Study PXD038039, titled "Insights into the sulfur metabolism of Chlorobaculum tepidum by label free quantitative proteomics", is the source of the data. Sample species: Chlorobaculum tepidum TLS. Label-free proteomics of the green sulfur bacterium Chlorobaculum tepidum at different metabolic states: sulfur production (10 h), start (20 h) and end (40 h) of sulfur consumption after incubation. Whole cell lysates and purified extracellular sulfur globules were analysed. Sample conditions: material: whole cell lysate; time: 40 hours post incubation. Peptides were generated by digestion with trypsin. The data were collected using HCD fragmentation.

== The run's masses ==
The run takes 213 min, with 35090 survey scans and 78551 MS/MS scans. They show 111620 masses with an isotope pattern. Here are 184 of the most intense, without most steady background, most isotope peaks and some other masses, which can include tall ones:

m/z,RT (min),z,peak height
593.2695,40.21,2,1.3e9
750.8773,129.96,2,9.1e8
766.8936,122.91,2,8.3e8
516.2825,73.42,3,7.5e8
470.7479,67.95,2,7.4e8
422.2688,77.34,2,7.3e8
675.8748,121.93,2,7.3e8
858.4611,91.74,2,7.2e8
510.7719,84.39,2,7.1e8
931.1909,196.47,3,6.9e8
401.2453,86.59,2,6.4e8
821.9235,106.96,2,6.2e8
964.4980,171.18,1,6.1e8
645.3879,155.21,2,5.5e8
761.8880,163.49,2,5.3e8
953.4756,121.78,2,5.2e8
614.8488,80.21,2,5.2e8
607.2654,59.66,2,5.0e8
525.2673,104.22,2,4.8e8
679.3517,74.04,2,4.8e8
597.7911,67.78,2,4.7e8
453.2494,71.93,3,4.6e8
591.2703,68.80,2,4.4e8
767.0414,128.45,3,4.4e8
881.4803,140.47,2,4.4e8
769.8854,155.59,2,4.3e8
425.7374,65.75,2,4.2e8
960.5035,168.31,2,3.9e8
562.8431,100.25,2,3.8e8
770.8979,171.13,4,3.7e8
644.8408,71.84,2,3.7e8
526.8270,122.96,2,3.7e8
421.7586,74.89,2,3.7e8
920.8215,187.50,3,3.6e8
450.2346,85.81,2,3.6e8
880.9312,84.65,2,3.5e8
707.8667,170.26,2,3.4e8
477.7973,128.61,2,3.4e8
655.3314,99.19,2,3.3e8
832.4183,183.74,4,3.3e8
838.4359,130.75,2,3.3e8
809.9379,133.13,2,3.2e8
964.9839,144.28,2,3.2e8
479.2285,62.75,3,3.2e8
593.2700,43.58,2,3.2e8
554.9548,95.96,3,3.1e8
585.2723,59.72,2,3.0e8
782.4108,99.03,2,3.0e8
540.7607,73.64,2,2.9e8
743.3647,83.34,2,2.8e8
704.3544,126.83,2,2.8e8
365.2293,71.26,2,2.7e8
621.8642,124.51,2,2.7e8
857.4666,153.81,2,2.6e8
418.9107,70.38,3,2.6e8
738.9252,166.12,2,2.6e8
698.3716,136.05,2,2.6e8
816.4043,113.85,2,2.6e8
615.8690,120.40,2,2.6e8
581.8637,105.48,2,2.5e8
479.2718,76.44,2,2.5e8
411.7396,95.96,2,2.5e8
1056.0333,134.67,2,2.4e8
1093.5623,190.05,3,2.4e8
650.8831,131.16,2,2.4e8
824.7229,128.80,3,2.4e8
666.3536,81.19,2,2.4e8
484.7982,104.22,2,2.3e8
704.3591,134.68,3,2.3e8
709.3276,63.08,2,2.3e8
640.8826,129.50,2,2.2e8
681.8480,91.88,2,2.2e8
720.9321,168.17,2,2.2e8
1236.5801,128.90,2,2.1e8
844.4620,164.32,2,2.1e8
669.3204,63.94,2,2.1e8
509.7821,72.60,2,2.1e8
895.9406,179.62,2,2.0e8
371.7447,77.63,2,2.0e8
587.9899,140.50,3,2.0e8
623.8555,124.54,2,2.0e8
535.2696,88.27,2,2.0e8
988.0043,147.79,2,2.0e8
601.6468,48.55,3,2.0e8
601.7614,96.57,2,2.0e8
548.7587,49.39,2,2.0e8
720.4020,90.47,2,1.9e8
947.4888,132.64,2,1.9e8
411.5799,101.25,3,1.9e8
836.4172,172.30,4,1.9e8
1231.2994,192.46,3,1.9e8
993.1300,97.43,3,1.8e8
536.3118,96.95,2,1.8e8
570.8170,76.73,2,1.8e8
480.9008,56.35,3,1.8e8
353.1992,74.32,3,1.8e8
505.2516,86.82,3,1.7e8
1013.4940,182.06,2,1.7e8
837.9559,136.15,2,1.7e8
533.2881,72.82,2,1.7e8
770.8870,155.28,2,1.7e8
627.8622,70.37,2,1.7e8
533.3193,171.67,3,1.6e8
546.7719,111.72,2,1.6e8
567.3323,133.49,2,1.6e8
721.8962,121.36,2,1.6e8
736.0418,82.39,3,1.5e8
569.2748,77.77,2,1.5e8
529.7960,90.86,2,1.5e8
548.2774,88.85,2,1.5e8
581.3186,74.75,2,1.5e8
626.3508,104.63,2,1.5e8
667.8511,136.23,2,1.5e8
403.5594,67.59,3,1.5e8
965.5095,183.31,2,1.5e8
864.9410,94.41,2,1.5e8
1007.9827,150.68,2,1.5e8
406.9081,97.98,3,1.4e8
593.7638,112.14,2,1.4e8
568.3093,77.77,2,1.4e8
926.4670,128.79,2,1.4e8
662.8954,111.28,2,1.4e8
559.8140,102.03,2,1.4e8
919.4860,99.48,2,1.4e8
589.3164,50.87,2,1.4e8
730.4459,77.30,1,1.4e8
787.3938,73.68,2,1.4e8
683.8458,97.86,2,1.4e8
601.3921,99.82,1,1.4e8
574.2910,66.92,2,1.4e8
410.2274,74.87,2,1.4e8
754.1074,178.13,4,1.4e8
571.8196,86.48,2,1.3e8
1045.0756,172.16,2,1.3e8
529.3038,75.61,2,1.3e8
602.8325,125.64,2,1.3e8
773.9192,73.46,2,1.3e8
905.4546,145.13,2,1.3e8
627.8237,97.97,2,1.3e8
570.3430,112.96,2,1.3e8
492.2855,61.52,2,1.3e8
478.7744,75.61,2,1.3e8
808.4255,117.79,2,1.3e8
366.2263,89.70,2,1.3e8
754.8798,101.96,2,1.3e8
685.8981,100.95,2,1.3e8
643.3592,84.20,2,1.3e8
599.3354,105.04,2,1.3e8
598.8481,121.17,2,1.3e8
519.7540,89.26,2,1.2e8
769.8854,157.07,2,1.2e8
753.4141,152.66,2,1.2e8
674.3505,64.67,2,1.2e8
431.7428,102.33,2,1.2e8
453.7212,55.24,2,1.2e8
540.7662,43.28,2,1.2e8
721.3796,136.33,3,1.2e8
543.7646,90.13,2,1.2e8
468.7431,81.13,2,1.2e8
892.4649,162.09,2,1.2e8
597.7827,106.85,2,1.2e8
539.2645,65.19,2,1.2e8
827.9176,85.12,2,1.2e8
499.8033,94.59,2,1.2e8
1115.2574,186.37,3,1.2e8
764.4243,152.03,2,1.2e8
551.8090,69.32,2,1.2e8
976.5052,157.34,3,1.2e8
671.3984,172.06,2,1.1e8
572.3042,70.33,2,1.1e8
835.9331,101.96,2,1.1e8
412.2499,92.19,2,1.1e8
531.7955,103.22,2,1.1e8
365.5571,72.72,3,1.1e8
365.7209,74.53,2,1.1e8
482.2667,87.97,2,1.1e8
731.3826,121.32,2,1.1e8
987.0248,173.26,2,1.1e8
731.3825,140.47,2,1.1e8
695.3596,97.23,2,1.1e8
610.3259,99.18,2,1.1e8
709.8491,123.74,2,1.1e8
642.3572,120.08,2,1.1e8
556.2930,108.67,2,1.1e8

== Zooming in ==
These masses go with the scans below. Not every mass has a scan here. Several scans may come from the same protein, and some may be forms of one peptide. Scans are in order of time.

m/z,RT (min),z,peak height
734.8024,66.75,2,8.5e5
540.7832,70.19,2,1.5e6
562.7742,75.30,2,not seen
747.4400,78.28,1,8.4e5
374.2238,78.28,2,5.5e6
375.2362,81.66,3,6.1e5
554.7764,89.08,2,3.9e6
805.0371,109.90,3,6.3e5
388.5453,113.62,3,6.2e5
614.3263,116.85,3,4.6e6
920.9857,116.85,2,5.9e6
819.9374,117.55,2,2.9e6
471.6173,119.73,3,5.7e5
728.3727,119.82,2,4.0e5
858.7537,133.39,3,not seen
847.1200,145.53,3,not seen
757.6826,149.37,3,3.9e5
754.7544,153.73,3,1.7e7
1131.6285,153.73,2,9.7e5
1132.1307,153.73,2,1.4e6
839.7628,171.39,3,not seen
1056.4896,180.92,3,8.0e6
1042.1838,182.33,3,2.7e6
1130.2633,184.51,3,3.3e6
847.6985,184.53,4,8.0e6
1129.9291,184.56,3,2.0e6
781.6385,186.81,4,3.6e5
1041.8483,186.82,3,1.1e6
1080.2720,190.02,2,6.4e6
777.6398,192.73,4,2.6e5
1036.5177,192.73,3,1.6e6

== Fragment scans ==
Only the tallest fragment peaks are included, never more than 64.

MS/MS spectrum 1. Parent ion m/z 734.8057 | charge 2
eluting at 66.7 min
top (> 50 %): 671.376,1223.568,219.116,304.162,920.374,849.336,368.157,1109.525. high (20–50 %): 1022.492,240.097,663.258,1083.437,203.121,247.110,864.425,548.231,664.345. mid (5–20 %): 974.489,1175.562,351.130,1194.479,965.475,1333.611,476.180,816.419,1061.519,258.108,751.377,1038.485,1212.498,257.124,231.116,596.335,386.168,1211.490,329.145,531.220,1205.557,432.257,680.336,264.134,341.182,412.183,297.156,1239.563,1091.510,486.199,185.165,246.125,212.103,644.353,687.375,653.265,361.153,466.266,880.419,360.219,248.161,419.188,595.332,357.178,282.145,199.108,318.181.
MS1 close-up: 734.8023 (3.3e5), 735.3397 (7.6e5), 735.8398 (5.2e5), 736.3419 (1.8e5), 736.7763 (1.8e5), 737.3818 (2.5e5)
First choice: EQQYAWDEDER
Probability correct: 0.99
Ions assigned:
240.097  b2-H2O
258.108  b2
304.162  y2
368.157  b3-H2O
386.168  b3
419.188  y3
531.220  b4-H2O
548.231  y4
663.258  y5
849.336  y6
920.374  y7
1083.437  y8
1194.479  y9-NH3
1211.490  y9
1212.498  y9 iso1
Likely interfering peptide: M[+15.9949]VNSGTEATMSAVR/2 at m/z 735.34, with b2 247.110, b3 361.153, y4 432.257, y6 664.345, y8 864.425, y9 965.475, y10 1022.492, y11 1109.525, y12 1223.568

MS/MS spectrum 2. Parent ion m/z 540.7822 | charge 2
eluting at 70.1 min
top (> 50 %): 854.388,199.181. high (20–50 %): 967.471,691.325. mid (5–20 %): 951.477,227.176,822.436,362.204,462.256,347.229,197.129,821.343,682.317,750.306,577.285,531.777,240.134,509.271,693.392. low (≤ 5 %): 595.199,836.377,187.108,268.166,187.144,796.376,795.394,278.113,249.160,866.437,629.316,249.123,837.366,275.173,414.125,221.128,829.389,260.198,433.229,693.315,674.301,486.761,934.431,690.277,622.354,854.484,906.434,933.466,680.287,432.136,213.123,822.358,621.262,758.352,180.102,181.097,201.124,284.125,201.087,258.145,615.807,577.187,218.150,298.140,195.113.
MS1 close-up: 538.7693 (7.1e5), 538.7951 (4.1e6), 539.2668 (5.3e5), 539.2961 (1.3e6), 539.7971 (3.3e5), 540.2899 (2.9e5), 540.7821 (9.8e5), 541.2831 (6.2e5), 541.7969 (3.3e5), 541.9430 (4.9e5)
First choice: IIYNDDSLK
Probability correct: 0.99
Ions assigned:
199.181  a2
201.124  SL internal
227.176  b2
260.198  y2
278.113  YN internal
347.229  y3
432.136  NDDS internal
462.256  y4
531.777  precursor-H2O^2
577.285  y5
674.301  y6-NH3
691.325  y6
836.377  y7-H2O
837.366  y7-NH3
854.388  y7
967.471  y8

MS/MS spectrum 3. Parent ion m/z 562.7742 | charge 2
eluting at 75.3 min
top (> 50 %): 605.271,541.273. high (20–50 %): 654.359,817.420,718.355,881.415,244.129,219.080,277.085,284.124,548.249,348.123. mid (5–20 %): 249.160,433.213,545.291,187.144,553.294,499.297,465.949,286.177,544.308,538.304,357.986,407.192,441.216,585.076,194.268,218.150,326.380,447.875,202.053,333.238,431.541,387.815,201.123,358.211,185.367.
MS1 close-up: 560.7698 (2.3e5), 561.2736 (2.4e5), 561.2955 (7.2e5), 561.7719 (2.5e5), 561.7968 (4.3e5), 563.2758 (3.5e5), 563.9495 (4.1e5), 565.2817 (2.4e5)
First choice: SGVYLGPEM[+15.9949]R
Probability correct: 0.90
Ions assigned:
244.129  b3
284.124  GPE internal
407.192  b4
441.216  y7^2
541.273  y5-CH4SO
548.249  y4
605.271  y5
654.359  y6-CH4SO
718.355  y6
817.420  y7-CH4SO
881.415  y7

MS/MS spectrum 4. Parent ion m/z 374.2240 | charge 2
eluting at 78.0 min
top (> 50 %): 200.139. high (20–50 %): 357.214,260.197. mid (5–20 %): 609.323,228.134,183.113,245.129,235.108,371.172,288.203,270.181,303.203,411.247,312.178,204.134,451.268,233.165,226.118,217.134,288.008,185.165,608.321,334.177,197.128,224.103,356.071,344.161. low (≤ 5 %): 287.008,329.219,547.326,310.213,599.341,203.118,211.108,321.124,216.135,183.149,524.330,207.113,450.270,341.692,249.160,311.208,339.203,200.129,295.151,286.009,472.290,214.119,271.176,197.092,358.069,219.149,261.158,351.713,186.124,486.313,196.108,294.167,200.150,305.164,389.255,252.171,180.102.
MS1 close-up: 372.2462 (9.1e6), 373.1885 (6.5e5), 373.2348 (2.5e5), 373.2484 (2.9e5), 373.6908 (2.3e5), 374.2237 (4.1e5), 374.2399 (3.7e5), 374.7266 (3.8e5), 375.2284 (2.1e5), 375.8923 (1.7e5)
First choice: TVPFVGK
Probability correct: 0.90
Ions assigned:
183.113  b2-H2O
186.124  y2-H2O
204.134  y2
270.181  a3
303.203  y3
450.270  y4
547.326  y5

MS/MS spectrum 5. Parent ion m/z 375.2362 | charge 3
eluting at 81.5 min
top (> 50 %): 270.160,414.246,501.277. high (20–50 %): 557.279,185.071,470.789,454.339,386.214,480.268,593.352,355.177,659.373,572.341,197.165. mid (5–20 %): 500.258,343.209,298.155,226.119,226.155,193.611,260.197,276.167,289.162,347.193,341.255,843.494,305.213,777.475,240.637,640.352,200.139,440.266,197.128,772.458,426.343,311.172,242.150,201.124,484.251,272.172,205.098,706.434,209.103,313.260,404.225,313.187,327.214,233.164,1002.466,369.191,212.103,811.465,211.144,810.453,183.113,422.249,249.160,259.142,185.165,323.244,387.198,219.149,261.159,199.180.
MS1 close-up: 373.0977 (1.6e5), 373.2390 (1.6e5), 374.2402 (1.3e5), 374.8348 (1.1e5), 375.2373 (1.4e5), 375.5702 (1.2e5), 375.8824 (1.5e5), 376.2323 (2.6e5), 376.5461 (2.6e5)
First choice: KVIILGGGPNR
Probability correct: 0.99
Ions assigned:
193.611  y3^2
211.144  b2-NH3
289.162  y2
313.260  a3
323.244  b3-H2O
341.255  b3
369.191  y3-NH3
386.214  y3
426.343  a4
454.339  b4
500.258  y5
557.279  y6
Likely interfering peptide: M[+15.9949]AMALLHAPR/3 at m/z 376.20, with y2 272.172, y3 343.209, y4 480.268, y5 593.352, y6 706.434, y7 777.475

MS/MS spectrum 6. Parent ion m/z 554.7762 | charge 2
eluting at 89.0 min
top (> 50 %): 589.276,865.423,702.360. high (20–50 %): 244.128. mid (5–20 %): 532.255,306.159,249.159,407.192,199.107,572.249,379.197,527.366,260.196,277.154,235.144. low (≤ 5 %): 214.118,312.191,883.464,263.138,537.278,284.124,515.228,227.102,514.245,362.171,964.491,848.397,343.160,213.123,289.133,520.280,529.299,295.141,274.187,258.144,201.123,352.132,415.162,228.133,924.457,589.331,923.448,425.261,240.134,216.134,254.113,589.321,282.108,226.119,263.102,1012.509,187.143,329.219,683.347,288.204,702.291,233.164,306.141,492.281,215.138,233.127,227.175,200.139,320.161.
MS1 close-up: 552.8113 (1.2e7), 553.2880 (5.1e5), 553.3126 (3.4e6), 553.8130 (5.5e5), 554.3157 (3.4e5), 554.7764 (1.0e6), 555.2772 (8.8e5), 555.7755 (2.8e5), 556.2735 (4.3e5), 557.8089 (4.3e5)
Compared with scan 3, the neutral mass is about 16.00 Da lighter. The peaks in common include scan 3's b3 and b4. Shifted by that mass: that scan's y4 to 532.255, y5 to 589.276, y6 to 702.360, y7 to 865.423.
First choice: SGVYLGPEMR
Probability correct: 0.99
Ions assigned:
199.107  PE-CO internal
216.134  a3
226.119  b3-H2O
227.102  PE internal
235.144  VY-CO internal
244.128  b3
249.159  YL-CO internal
263.138  VY internal
277.154  YL internal
284.124  GPE internal
289.133  y2-NH3
295.141  y5^2
306.159  y2
320.161  GVY internal
379.197  a4
407.192  b4
415.162  GPEM internal
492.281  a5
514.245  y4-H2O
515.228  y4-NH3
520.280  b5
532.255  y4
572.249  y5-NH3
589.276  y5
702.360  y6
848.397  y7-NH3
865.423  y7
964.491  y8

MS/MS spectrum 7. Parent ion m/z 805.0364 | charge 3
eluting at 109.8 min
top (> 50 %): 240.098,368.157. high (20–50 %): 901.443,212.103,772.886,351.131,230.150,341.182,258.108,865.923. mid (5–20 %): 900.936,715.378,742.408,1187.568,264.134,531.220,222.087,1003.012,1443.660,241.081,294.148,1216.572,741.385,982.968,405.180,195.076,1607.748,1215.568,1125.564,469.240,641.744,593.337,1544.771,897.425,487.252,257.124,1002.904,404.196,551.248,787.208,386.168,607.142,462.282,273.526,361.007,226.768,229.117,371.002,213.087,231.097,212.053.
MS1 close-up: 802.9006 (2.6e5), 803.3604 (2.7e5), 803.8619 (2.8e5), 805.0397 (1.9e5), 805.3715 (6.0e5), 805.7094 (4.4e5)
Against scan 1, the neutral mass is about 944.49 Da heavier. Recurring here: that scan's b2 and b3. Moved by the same mass: that scan's y5 to 1607.748 (y13 here).
First choice: EQQYAWDEDERLSIVEQM[+15.9949]K
Probability correct: 0.90
Ions assigned:
230.150  y2-CH4SO
240.098  b2-H2O
241.081  b2-NH3
258.108  b2
294.148  y2
368.157  b3-H2O
386.168  b3
404.196  y3-H2O
405.180  y3-NH3
487.252  y4-CH4SO
531.220  b4-H2O
551.248  y4
897.425  y14^2
1607.748  y13

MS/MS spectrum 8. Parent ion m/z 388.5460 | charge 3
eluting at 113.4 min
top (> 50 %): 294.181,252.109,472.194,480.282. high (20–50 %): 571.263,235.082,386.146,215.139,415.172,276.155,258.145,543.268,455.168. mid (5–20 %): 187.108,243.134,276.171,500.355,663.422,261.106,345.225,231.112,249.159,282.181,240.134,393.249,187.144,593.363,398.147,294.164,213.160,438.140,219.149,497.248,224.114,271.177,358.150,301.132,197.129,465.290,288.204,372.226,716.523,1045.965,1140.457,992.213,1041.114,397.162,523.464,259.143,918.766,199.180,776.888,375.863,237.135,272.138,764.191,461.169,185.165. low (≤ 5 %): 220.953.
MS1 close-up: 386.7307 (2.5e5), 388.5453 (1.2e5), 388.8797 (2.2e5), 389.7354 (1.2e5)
First choice: NHYGVISVFK
Probability correct: 0.99
Ions assigned:
185.165  VI-CO internal
187.108  SV internal
197.129  y3^2
213.160  VI internal
224.114  a2
235.082  b2-NH3
252.109  b2
276.171  y2-H2O
294.181  y2
301.132  HY internal
358.150  HYG internal
393.249  y3
397.162  b3-H2O
398.147  b3-NH3
415.172  b3
455.168  b4-NH3
472.194  b4
480.282  y4
543.268  a5
571.263  b5
593.363  y5

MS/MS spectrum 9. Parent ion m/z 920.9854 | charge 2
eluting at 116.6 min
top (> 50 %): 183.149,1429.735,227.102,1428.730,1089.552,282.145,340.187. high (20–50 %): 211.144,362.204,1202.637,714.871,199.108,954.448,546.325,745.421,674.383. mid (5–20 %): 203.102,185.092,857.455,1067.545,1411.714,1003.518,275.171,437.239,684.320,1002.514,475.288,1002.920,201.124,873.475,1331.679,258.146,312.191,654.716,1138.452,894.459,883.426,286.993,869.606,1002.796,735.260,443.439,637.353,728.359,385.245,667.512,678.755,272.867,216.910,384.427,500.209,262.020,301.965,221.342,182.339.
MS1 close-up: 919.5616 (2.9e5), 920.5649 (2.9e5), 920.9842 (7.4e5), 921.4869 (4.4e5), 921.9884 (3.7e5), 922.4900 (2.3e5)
First choice: TTPLPELSEQAQALSQK
Probability correct: 0.99
Ions assigned:
183.149  PL-CO internal
185.092  b2-H2O
199.108  TP internal
201.124  LS internal
203.102  b2
211.144  PL internal
227.102  PE internal
258.146  y2-NH3
275.171  y2
282.145  b3-H2O
312.191  TPL internal
340.187  LPE internal
362.204  y3
437.239  y8^2
475.288  y4
546.325  y5
637.353  PLPELS internal
674.383  y6
684.320  PELSEQ internal
714.871  y13^2
745.421  y7
873.475  y8
1002.514  y9
1003.518  y9 iso1
1089.552  y10
1202.637  y11
1331.679  y12
1411.714  y13-NH3
1428.730  y13
1429.735  y13 iso1

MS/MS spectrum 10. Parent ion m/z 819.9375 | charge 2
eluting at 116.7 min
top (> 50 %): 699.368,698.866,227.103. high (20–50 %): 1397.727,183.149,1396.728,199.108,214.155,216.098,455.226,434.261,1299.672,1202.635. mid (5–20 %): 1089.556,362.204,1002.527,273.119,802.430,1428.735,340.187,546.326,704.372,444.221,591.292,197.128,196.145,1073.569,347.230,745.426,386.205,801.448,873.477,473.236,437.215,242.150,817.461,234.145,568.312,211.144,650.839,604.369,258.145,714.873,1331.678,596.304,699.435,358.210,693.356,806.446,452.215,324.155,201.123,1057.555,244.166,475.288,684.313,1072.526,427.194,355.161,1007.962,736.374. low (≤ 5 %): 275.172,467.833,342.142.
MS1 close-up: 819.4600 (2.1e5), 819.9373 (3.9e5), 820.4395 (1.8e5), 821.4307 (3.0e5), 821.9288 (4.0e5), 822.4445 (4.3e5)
Relative to scan 9, the neutral mass is about 202.10 Da lighter. Shared peaks include scan 9's y7, y8, y9, y10, y11, y12, y13 and y13^2.
First choice: PLPELSEQAQALSQK
Probability correct: 0.99
Ions assigned:
183.149  a2
211.144  b2
258.145  y2-NH3
275.172  y2
340.187  LPE internal
362.204  y3
475.288  y4
546.326  y5
714.873  y13^2
745.426  y7
873.477  y8
1002.527  y9
1072.526  y10-NH3
1089.556  y10
1202.635  y11
1331.678  y12
1428.735  y13

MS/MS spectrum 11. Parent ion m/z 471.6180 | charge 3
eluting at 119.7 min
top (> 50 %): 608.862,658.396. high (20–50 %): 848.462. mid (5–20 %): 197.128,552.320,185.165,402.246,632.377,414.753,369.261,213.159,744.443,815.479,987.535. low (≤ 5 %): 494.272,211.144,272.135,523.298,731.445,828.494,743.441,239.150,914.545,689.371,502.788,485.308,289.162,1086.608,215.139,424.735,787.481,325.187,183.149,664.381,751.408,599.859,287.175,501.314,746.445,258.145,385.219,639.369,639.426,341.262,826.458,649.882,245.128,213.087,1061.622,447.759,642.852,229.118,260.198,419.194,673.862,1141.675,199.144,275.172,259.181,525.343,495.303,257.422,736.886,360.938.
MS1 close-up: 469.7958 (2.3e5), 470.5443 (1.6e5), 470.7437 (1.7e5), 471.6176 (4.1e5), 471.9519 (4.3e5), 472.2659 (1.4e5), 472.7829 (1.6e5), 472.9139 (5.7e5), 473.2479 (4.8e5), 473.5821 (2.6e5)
First choice: PVLVRPSYVLGGR
Probability correct: 0.99
Ions assigned:
185.165  VL-CO internal
197.128  b2
213.159  VL internal
272.135  y3-NH3
289.162  y3
369.261  LVR internal
385.219  y4-NH3
402.246  y4
424.735  y8^2
447.759  b8-H2O^2
494.272  y9-NH3^2
501.314  y5
502.788  y9^2
552.320  y10^2
599.859  y11-H2O^2
608.862  y11^2
649.882  y12-NH3^2
658.396  y12^2
664.381  y6
751.408  y7
848.462  y8
987.535  y9-NH3
1086.608  y10-NH3

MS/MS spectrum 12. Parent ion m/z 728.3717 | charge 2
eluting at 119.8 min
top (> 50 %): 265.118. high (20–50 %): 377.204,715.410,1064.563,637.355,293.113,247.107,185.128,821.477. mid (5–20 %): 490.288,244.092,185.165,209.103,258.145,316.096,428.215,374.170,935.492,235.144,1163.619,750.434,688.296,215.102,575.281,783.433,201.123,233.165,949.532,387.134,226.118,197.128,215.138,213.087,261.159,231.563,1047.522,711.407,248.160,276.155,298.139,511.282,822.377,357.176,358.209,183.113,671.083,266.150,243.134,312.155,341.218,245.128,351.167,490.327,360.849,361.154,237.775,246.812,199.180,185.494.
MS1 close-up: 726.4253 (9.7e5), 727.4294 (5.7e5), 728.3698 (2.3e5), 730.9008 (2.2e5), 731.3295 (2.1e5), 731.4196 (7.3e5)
First choice: EYVDQALFITEK
Probability correct: 0.99
Ions assigned:
185.128  AL internal
197.128  IT-H2O internal
215.102  VD internal
215.138  IT internal
233.165  LF-CO internal
244.092  DQ internal
258.145  y2-H2O
261.159  LF internal
265.118  a2
276.155  y2
293.113  b2
374.170  b3-H2O
377.204  y3
428.215  DQAL internal
490.288  y4
637.355  y5
688.296  b6-H2O
750.434  y6
821.477  y7
949.532  y8
1064.563  y9
1163.619  y10

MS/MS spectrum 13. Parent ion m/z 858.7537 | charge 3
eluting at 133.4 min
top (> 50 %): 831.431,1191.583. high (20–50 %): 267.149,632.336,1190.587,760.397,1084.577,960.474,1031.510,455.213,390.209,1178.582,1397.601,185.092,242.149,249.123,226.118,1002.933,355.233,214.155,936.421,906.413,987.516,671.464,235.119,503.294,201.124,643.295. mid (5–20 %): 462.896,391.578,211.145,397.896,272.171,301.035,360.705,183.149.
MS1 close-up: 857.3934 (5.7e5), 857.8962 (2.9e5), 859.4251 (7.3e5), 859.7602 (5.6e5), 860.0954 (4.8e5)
First choice: LDIPHPEYGTATTFAEAQEITNR
Probability correct: 0.90
Ions assigned:
201.124  a2
390.209  y3
503.294  y4
632.336  y5
760.397  y6
831.431  y7
960.474  y8
1031.510  y9
1178.582  y10

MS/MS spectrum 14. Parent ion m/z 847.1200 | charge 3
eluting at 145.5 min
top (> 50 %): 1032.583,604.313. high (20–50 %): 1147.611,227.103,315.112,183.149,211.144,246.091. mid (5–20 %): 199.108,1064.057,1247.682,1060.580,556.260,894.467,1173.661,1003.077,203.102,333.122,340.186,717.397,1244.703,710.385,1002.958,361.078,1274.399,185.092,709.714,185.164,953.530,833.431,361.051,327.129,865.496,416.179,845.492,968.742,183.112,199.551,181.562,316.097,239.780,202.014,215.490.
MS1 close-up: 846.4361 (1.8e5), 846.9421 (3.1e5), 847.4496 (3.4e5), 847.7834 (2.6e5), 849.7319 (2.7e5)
Against scan 9, the neutral mass is about 698.38 Da heavier. Recurring here: that scan's b2. Shifted by that mass, divided by the ion's charge: scan 9's y3 to 1060.580 (y10 here), y4 to 1173.661 (y11 here), y5 to 1244.703 (y12 here), y13^2 to 1064.057 (y20^2 here).
First choice: TTPLPELSEQAQALSQKLPASAMK
Probability correct: 0.90
Ions assigned:
185.092  b2-H2O
203.102  b2
340.186  LPE internal
416.179  SEQA internal
556.260  PELSE internal
604.313  y6
717.397  y7
845.492  y8
894.467  y17^2
1060.580  y10
1064.057  y20^2
1173.661  y11
1244.703  y12

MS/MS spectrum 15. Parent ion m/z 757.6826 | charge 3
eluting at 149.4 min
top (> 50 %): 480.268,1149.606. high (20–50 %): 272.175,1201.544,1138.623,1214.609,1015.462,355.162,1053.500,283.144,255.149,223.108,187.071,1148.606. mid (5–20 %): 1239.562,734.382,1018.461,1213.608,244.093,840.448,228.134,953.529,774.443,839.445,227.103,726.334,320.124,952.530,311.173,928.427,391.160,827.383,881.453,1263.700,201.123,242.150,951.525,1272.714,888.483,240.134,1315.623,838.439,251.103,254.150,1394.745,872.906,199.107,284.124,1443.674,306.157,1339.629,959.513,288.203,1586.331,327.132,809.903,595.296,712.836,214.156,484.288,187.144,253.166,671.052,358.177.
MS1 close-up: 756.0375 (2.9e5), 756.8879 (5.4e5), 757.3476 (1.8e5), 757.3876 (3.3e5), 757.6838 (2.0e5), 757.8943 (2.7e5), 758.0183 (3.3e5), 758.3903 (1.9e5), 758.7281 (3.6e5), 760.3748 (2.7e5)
First choice: GLGEMNPEQLWSTTMDPAHR selected as M+1
Probability correct: 0.85
Ions assigned:
228.134  b3
284.124  DPA internal
306.157  PAH internal
355.162  y6-NH3^2
480.268  y4
595.296  y5
712.836  y12-H2O^2
726.334  y6
827.383  y7
928.427  y8
1015.462  y9
1201.544  y10

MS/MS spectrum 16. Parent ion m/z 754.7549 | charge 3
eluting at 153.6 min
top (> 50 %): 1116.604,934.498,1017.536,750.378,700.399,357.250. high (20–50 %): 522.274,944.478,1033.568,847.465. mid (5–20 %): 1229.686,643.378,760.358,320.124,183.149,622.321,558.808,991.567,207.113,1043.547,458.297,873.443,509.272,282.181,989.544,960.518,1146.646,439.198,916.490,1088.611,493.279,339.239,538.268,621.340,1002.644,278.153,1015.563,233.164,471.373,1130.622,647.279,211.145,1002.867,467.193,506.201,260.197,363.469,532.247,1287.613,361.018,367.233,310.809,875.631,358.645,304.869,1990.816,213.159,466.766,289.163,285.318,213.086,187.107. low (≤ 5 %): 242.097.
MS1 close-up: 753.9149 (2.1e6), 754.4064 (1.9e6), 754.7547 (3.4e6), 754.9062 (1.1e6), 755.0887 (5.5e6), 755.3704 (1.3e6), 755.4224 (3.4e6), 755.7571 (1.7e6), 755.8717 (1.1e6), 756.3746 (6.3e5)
First choice: IIEHEQPLGVIVSFGGQTPLK
Probability correct: 0.99
Ions assigned:
183.149  PL-CO internal
187.107  VS internal
211.145  PL internal
213.159  VI internal
260.197  y2
339.239  y3-H2O
357.250  y3
367.233  PLGV internal
458.297  y4
493.279  b4
509.272  b9^2
558.808  b10^2
622.321  b5
643.378  y6
700.399  y7
750.378  b6
847.465  y8
916.490  y9-H2O
934.498  y9
960.518  b8
989.544  a9
1015.563  y10-H2O
1017.536  b9
1033.568  y10
1088.611  a10
1116.604  b10
1146.646  y11
1229.686  b11
Likely interfering peptide: FGDFVALLDQDNR/2 at m/z 755.37, with y2 289.163, b3 320.124, b4 467.193, y4 532.247, y5 647.279, y6 760.358, y7 873.443, y8 944.478, y9 1043.547

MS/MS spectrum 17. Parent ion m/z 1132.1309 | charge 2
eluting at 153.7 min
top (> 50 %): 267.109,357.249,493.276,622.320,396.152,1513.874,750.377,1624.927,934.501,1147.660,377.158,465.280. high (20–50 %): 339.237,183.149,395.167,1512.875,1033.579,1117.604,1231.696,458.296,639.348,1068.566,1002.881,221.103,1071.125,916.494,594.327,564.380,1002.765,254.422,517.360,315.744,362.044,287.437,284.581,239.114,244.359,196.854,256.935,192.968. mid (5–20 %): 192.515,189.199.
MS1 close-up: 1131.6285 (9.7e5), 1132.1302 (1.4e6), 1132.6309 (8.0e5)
First choice: IIEHEQPLGVIVSFGGQTPLK selected as M+1
Probability correct: 0.90
Ions assigned:
339.237  y3-H2O
357.249  y3
377.158  HEQ-H2O internal
395.167  HEQ internal
396.152  EHE internal
458.296  y4
465.280  a4
493.276  b4
594.327  a5
622.320  b5
750.377  b6
916.494  y9-H2O
934.501  y9
1512.875  y15
1513.874  y15 iso1

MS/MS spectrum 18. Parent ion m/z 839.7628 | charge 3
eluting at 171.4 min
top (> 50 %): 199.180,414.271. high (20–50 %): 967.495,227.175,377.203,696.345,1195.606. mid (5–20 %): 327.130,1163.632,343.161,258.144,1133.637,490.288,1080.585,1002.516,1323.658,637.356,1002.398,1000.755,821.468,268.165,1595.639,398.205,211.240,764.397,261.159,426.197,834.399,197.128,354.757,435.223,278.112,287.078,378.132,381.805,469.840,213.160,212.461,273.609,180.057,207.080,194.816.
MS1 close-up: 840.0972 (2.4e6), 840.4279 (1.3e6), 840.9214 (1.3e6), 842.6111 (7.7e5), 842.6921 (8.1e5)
Compared with scan 12, the neutral mass is about 1061.54 Da heavier. Recurring here: that scan's y3, y4, y5, y7 and y10.
First choice: IIYNDDSLKEYVDQALFITEK
Probability correct: 0.90
Ions assigned:
199.180  a2
227.175  b2
258.144  y2-H2O
343.161  VDQ internal
377.203  y3
490.288  y4
637.356  y5
821.468  y7
1163.632  y10
Likely interfering peptide: GLWQDIGTLPNFYR/2 at m/z 840.43, with y5 696.345, y8 967.495, y9 1080.585, b11 1195.606

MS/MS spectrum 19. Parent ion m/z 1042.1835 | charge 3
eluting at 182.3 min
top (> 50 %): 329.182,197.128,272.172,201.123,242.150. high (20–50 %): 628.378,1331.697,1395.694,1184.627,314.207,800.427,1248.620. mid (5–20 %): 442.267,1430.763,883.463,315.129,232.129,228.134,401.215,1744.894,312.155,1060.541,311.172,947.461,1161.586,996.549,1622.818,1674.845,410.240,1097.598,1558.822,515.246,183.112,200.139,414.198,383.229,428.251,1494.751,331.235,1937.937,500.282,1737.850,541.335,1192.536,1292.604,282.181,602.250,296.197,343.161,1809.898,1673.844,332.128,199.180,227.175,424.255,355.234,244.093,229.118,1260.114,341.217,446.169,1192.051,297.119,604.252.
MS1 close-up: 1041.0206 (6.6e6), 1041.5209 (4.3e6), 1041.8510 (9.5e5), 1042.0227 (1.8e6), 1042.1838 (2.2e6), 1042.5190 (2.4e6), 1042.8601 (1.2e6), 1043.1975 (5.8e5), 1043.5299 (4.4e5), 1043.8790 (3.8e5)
First choice: SLLQVTVENAMEADQVFSTLM[+15.9949]GDKVEPR selected as M+1
Probability correct: 0.90
Runners-up: SLLQVTVEN[+0.9840]AMEADQVFSTLM[+15.9949]GDKVEPR, 0.05
Ions assigned (best match):
183.112  b2-H2O
199.180  LL-CO internal
200.139  QV-CO internal
201.123  b2
227.175  LL internal
228.134  QV internal
229.118  VE internal
242.150  LQ internal
244.093  EN internal
272.172  y2
296.197  b3-H2O
297.119  ENA-H2O internal
311.172  QVT-H2O internal
314.207  b3
315.129  ENA internal
329.182  QVT internal
332.128  AME internal
341.217  LQV internal
343.161  VEN internal
355.234  LLQ internal
401.215  y3
414.198  VENA internal
424.255  b4-H2O
428.251  QVTV internal
442.267  b4
446.169  ENAM internal
500.282  y4
541.335  b5
628.378  y5
800.427  y7
883.463  y8-CH4SO
947.461  y8
996.549  y9-CH4SO
1060.541  y9
1097.598  y10-CH4SO
1161.586  y10
1184.627  y11-CH4SO
1192.051  y21^2
1248.620  y11
1331.697  y12-CH4SO
1395.694  y12
1430.763  y13-CH4SO
1494.751  y13
1558.822  y14-CH4SO
1622.818  y14
1673.844  y15-CH4SO
1674.845  y15-CH4SO iso1
1737.850  y15
1744.894  y16-CH4SO
1937.937  y17

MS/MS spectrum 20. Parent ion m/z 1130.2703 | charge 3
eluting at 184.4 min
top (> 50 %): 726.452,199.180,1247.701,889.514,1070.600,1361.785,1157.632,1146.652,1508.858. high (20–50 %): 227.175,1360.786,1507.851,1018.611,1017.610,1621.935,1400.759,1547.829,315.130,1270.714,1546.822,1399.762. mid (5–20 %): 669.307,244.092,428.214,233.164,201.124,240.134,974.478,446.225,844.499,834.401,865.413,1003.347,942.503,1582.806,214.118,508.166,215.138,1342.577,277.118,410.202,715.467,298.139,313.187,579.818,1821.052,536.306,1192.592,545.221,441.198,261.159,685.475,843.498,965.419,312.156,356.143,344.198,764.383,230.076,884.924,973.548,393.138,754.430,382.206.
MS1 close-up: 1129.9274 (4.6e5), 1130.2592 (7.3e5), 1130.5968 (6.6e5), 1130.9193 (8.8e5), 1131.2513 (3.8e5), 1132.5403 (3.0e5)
First choice: IIYNDDSLKEYVDQALFITEKYPLLIDR selected as M+1
Probability correct: 0.65
Runners-up: IIYN[+0.9840]DDSLKEYVDQALFITEKYPLLIDR, 0.20
Ions assigned (best match):
199.180  a2
201.124  SL internal
215.138  IT internal
227.175  b2
230.076  ND internal
233.164  LF-CO internal
244.092  DQ internal
261.159  LF internal
313.187  QAL internal
315.130  DQA internal
393.138  YND internal
428.214  DQAL internal
508.166  YNDD internal
726.452  y6
754.430  y12^2
889.514  y7
1017.610  y8
1018.611  y8 iso1
1146.652  y9
1247.701  y10
1360.786  y11
1361.785  y11 iso1
1507.851  y12
1508.858  y12 iso1

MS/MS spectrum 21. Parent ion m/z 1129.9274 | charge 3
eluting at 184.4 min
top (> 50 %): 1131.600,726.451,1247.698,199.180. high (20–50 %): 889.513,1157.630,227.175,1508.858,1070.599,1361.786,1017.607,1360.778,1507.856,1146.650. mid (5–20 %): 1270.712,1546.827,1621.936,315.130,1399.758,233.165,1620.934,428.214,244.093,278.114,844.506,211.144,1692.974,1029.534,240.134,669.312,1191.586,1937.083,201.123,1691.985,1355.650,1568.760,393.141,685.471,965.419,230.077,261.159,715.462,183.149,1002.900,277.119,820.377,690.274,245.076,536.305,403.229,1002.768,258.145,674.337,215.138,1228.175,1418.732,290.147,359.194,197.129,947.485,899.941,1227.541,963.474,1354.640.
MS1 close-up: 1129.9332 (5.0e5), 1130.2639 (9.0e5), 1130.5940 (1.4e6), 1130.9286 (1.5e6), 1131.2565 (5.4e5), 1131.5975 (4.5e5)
Relative to scan 18, the neutral mass is about 870.49 Da heavier. Recurring here: that scan's b2. Shifted by that mass: that scan's y3 to 1247.698 (y10 here), y4 to 1360.778 (y11 here), y5 to 1507.856 (y12 here), y7 to 1691.985 (y14 here).
First choice: IIYNDDSLKEYVDQALFITEKYPLLIDR
Probability correct: 0.99
Ions assigned:
183.149  PL-CO internal
197.129  IT-H2O internal
199.180  a2
201.123  SL internal
211.144  PL internal
215.138  IT internal
227.175  b2
230.077  ND internal
233.165  LF-CO internal
240.134  KE-H2O internal
244.093  DQ internal
258.145  KE internal
261.159  LF internal
278.114  YN internal
290.147  y2
315.130  DQA internal
359.194  TEK internal
393.141  YND internal
403.229  y3
428.214  DQAL internal
669.312  b11-NH3^2
726.451  y6
889.513  y7
1017.607  y8
1146.650  y9
1191.586  b10
1247.698  y10
1354.640  b11
1355.650  b11 iso1
1360.778  y11
1361.786  y11 iso1
1507.856  y12
1508.858  y12 iso1
1568.760  b13
1620.934  y13
1621.936  y13 iso1
1691.985  y14
1692.974  y14 iso1

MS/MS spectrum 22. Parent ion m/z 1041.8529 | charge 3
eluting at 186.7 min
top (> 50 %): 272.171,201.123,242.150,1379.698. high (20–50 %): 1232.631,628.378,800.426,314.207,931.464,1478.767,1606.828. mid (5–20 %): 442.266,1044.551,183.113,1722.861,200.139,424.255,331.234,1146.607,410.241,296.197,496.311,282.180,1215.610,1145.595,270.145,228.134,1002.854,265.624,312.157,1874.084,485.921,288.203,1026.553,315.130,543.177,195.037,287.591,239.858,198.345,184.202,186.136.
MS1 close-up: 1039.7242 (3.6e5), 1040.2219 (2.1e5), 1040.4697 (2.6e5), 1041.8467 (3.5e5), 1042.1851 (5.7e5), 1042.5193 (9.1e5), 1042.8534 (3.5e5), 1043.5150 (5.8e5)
First choice: SLLQVTVENAM[+15.9949]EADQVFSTLMGDKVEPR
Probability correct: 0.90
Ions assigned:
183.113  b2-H2O
200.139  QV-CO internal
201.123  b2
228.134  QV internal
242.150  LQ internal
272.171  y2
296.197  b3-H2O
314.207  b3
315.130  ENA internal
424.255  b4-H2O
442.266  b4
628.378  y5
800.426  y7
931.464  y8
1044.551  y9
1145.595  y10
1146.607  y10 iso1
1215.610  y11-NH3
1232.631  y11
1379.698  y12
1478.767  y13
1606.828  y14

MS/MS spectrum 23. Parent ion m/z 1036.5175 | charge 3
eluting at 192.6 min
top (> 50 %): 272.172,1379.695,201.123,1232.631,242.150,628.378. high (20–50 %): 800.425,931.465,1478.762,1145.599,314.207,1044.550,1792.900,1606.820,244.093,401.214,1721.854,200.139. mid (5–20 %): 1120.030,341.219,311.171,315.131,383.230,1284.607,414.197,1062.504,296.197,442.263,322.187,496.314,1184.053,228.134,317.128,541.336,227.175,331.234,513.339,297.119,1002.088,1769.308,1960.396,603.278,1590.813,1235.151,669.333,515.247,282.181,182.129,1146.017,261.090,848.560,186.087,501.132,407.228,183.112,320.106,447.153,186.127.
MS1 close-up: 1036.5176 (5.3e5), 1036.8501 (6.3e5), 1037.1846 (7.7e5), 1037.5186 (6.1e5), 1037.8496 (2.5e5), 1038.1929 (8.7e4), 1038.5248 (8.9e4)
Relative to scan 22, this peptide measures about 16.01 Da lighter. Recurring here: that scan's y7, y8, y9, y10, y11, y12, y13 and y14.
First choice: SLLQVTVENAMEADQVFSTLMGDKVEPR
Probability correct: 0.99
Ions assigned:
183.112  b2-H2O
186.087  NA internal
200.139  QV-CO internal
201.123  b2
227.175  LL internal
228.134  QV internal
242.150  LQ internal
244.093  EN internal
261.090  ME internal
272.172  y2
296.197  b3-H2O
297.119  ENA-H2O internal
314.207  b3
315.131  ENA internal
317.128  NAM internal
341.219  LQV internal
401.214  y3
414.197  VENA internal
442.263  b4
447.153  MEAD internal
513.339  a5
541.336  b5
628.378  y5
800.425  y7
931.465  y8
1044.550  y9
1062.504  y19^2
1145.599  y10
1184.053  y21^2
1232.631  y11
1379.695  y12
1478.762  y13
1606.820  y14
1721.854  y15
1792.900  y16

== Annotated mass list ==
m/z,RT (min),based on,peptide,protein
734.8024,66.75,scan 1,EQQYAWDEDER,gyrB
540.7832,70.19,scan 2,IIYNDDSLK,carB2
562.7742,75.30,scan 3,SGVYLGPEM[+15.9949]R,carB2
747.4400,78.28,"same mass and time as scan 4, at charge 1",TVPFVGK,carB2
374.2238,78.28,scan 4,TVPFVGK,carB2
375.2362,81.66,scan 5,KVIILGGGPNR,carB2
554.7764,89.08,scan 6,SGVYLGPEMR,carB2
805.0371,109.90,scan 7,EQQYAWDEDERLSIVEQM[+15.9949]K,gyrB
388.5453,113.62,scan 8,NHYGVISVFK,carB2
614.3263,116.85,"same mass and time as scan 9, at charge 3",TTPLPELSEQAQALSQK,carB2
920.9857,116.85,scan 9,TTPLPELSEQAQALSQK,carB2
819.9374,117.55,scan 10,PLPELSEQAQALSQK,carB2
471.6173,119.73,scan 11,PVLVRPSYVLGGR,carB2
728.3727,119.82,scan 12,EYVDQALFITEK,carB2
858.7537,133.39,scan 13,LDIPHPEYGTATTFAEAQEITNR,carB2
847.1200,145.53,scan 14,TTPLPELSEQAQALSQKLPASAMK,carB2
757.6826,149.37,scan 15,GLGEMNPEQLWSTTMDPAHR selected as M+1,gyrB
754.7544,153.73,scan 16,IIEHEQPLGVIVSFGGQTPLK,carB2
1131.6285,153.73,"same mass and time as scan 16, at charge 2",IIEHEQPLGVIVSFGGQTPLK,carB2
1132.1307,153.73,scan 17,IIEHEQPLGVIVSFGGQTPLK selected as M+1,carB2
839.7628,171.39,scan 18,IIYNDDSLKEYVDQALFITEK,carB2
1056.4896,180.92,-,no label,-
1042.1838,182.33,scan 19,SLLQVTVENAMEADQVFSTLM[+15.9949]GDKVEPR selected as M+1,gyrB
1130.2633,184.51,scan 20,IIYNDDSLKEYVDQALFITEKYPLLIDR selected as M+1 (uncertain),carB2
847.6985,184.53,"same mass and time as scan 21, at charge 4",IIYNDDSLKEYVDQALFITEKYPLLIDR,carB2
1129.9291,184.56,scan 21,IIYNDDSLKEYVDQALFITEKYPLLIDR,carB2
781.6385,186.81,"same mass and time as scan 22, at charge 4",SLLQVTVENAM[+15.9949]EADQVFSTLMGDKVEPR,gyrB
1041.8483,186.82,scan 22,SLLQVTVENAM[+15.9949]EADQVFSTLMGDKVEPR,gyrB
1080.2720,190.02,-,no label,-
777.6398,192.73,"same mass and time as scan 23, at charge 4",SLLQVTVENAMEADQVFSTLMGDKVEPR,gyrB
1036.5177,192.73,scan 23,SLLQVTVENAMEADQVFSTLMGDKVEPR,gyrB

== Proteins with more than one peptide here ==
- Scans 1, 7, 15, 19, 22 and 23: 4 peptides of DNA gyrase subunit B (gyrB, Q8KAA3). These scans cover residues 550-568 and 584-631 of its 647 residues.
- Scans 2, 3, 4, 5, 6, 8, 9, 10, 11, 12, 13, 14, 16, 17, 18, 20 and 21: 14 peptides of Carbamoyl-phosphate synthase, large subunit (carB2, Q8KC34). These scans cover residues 2-25, 53-62, 95-105, 163-183, 219-241, 245-257, 261-288, 383-389 and 443-452 of its 618 residues.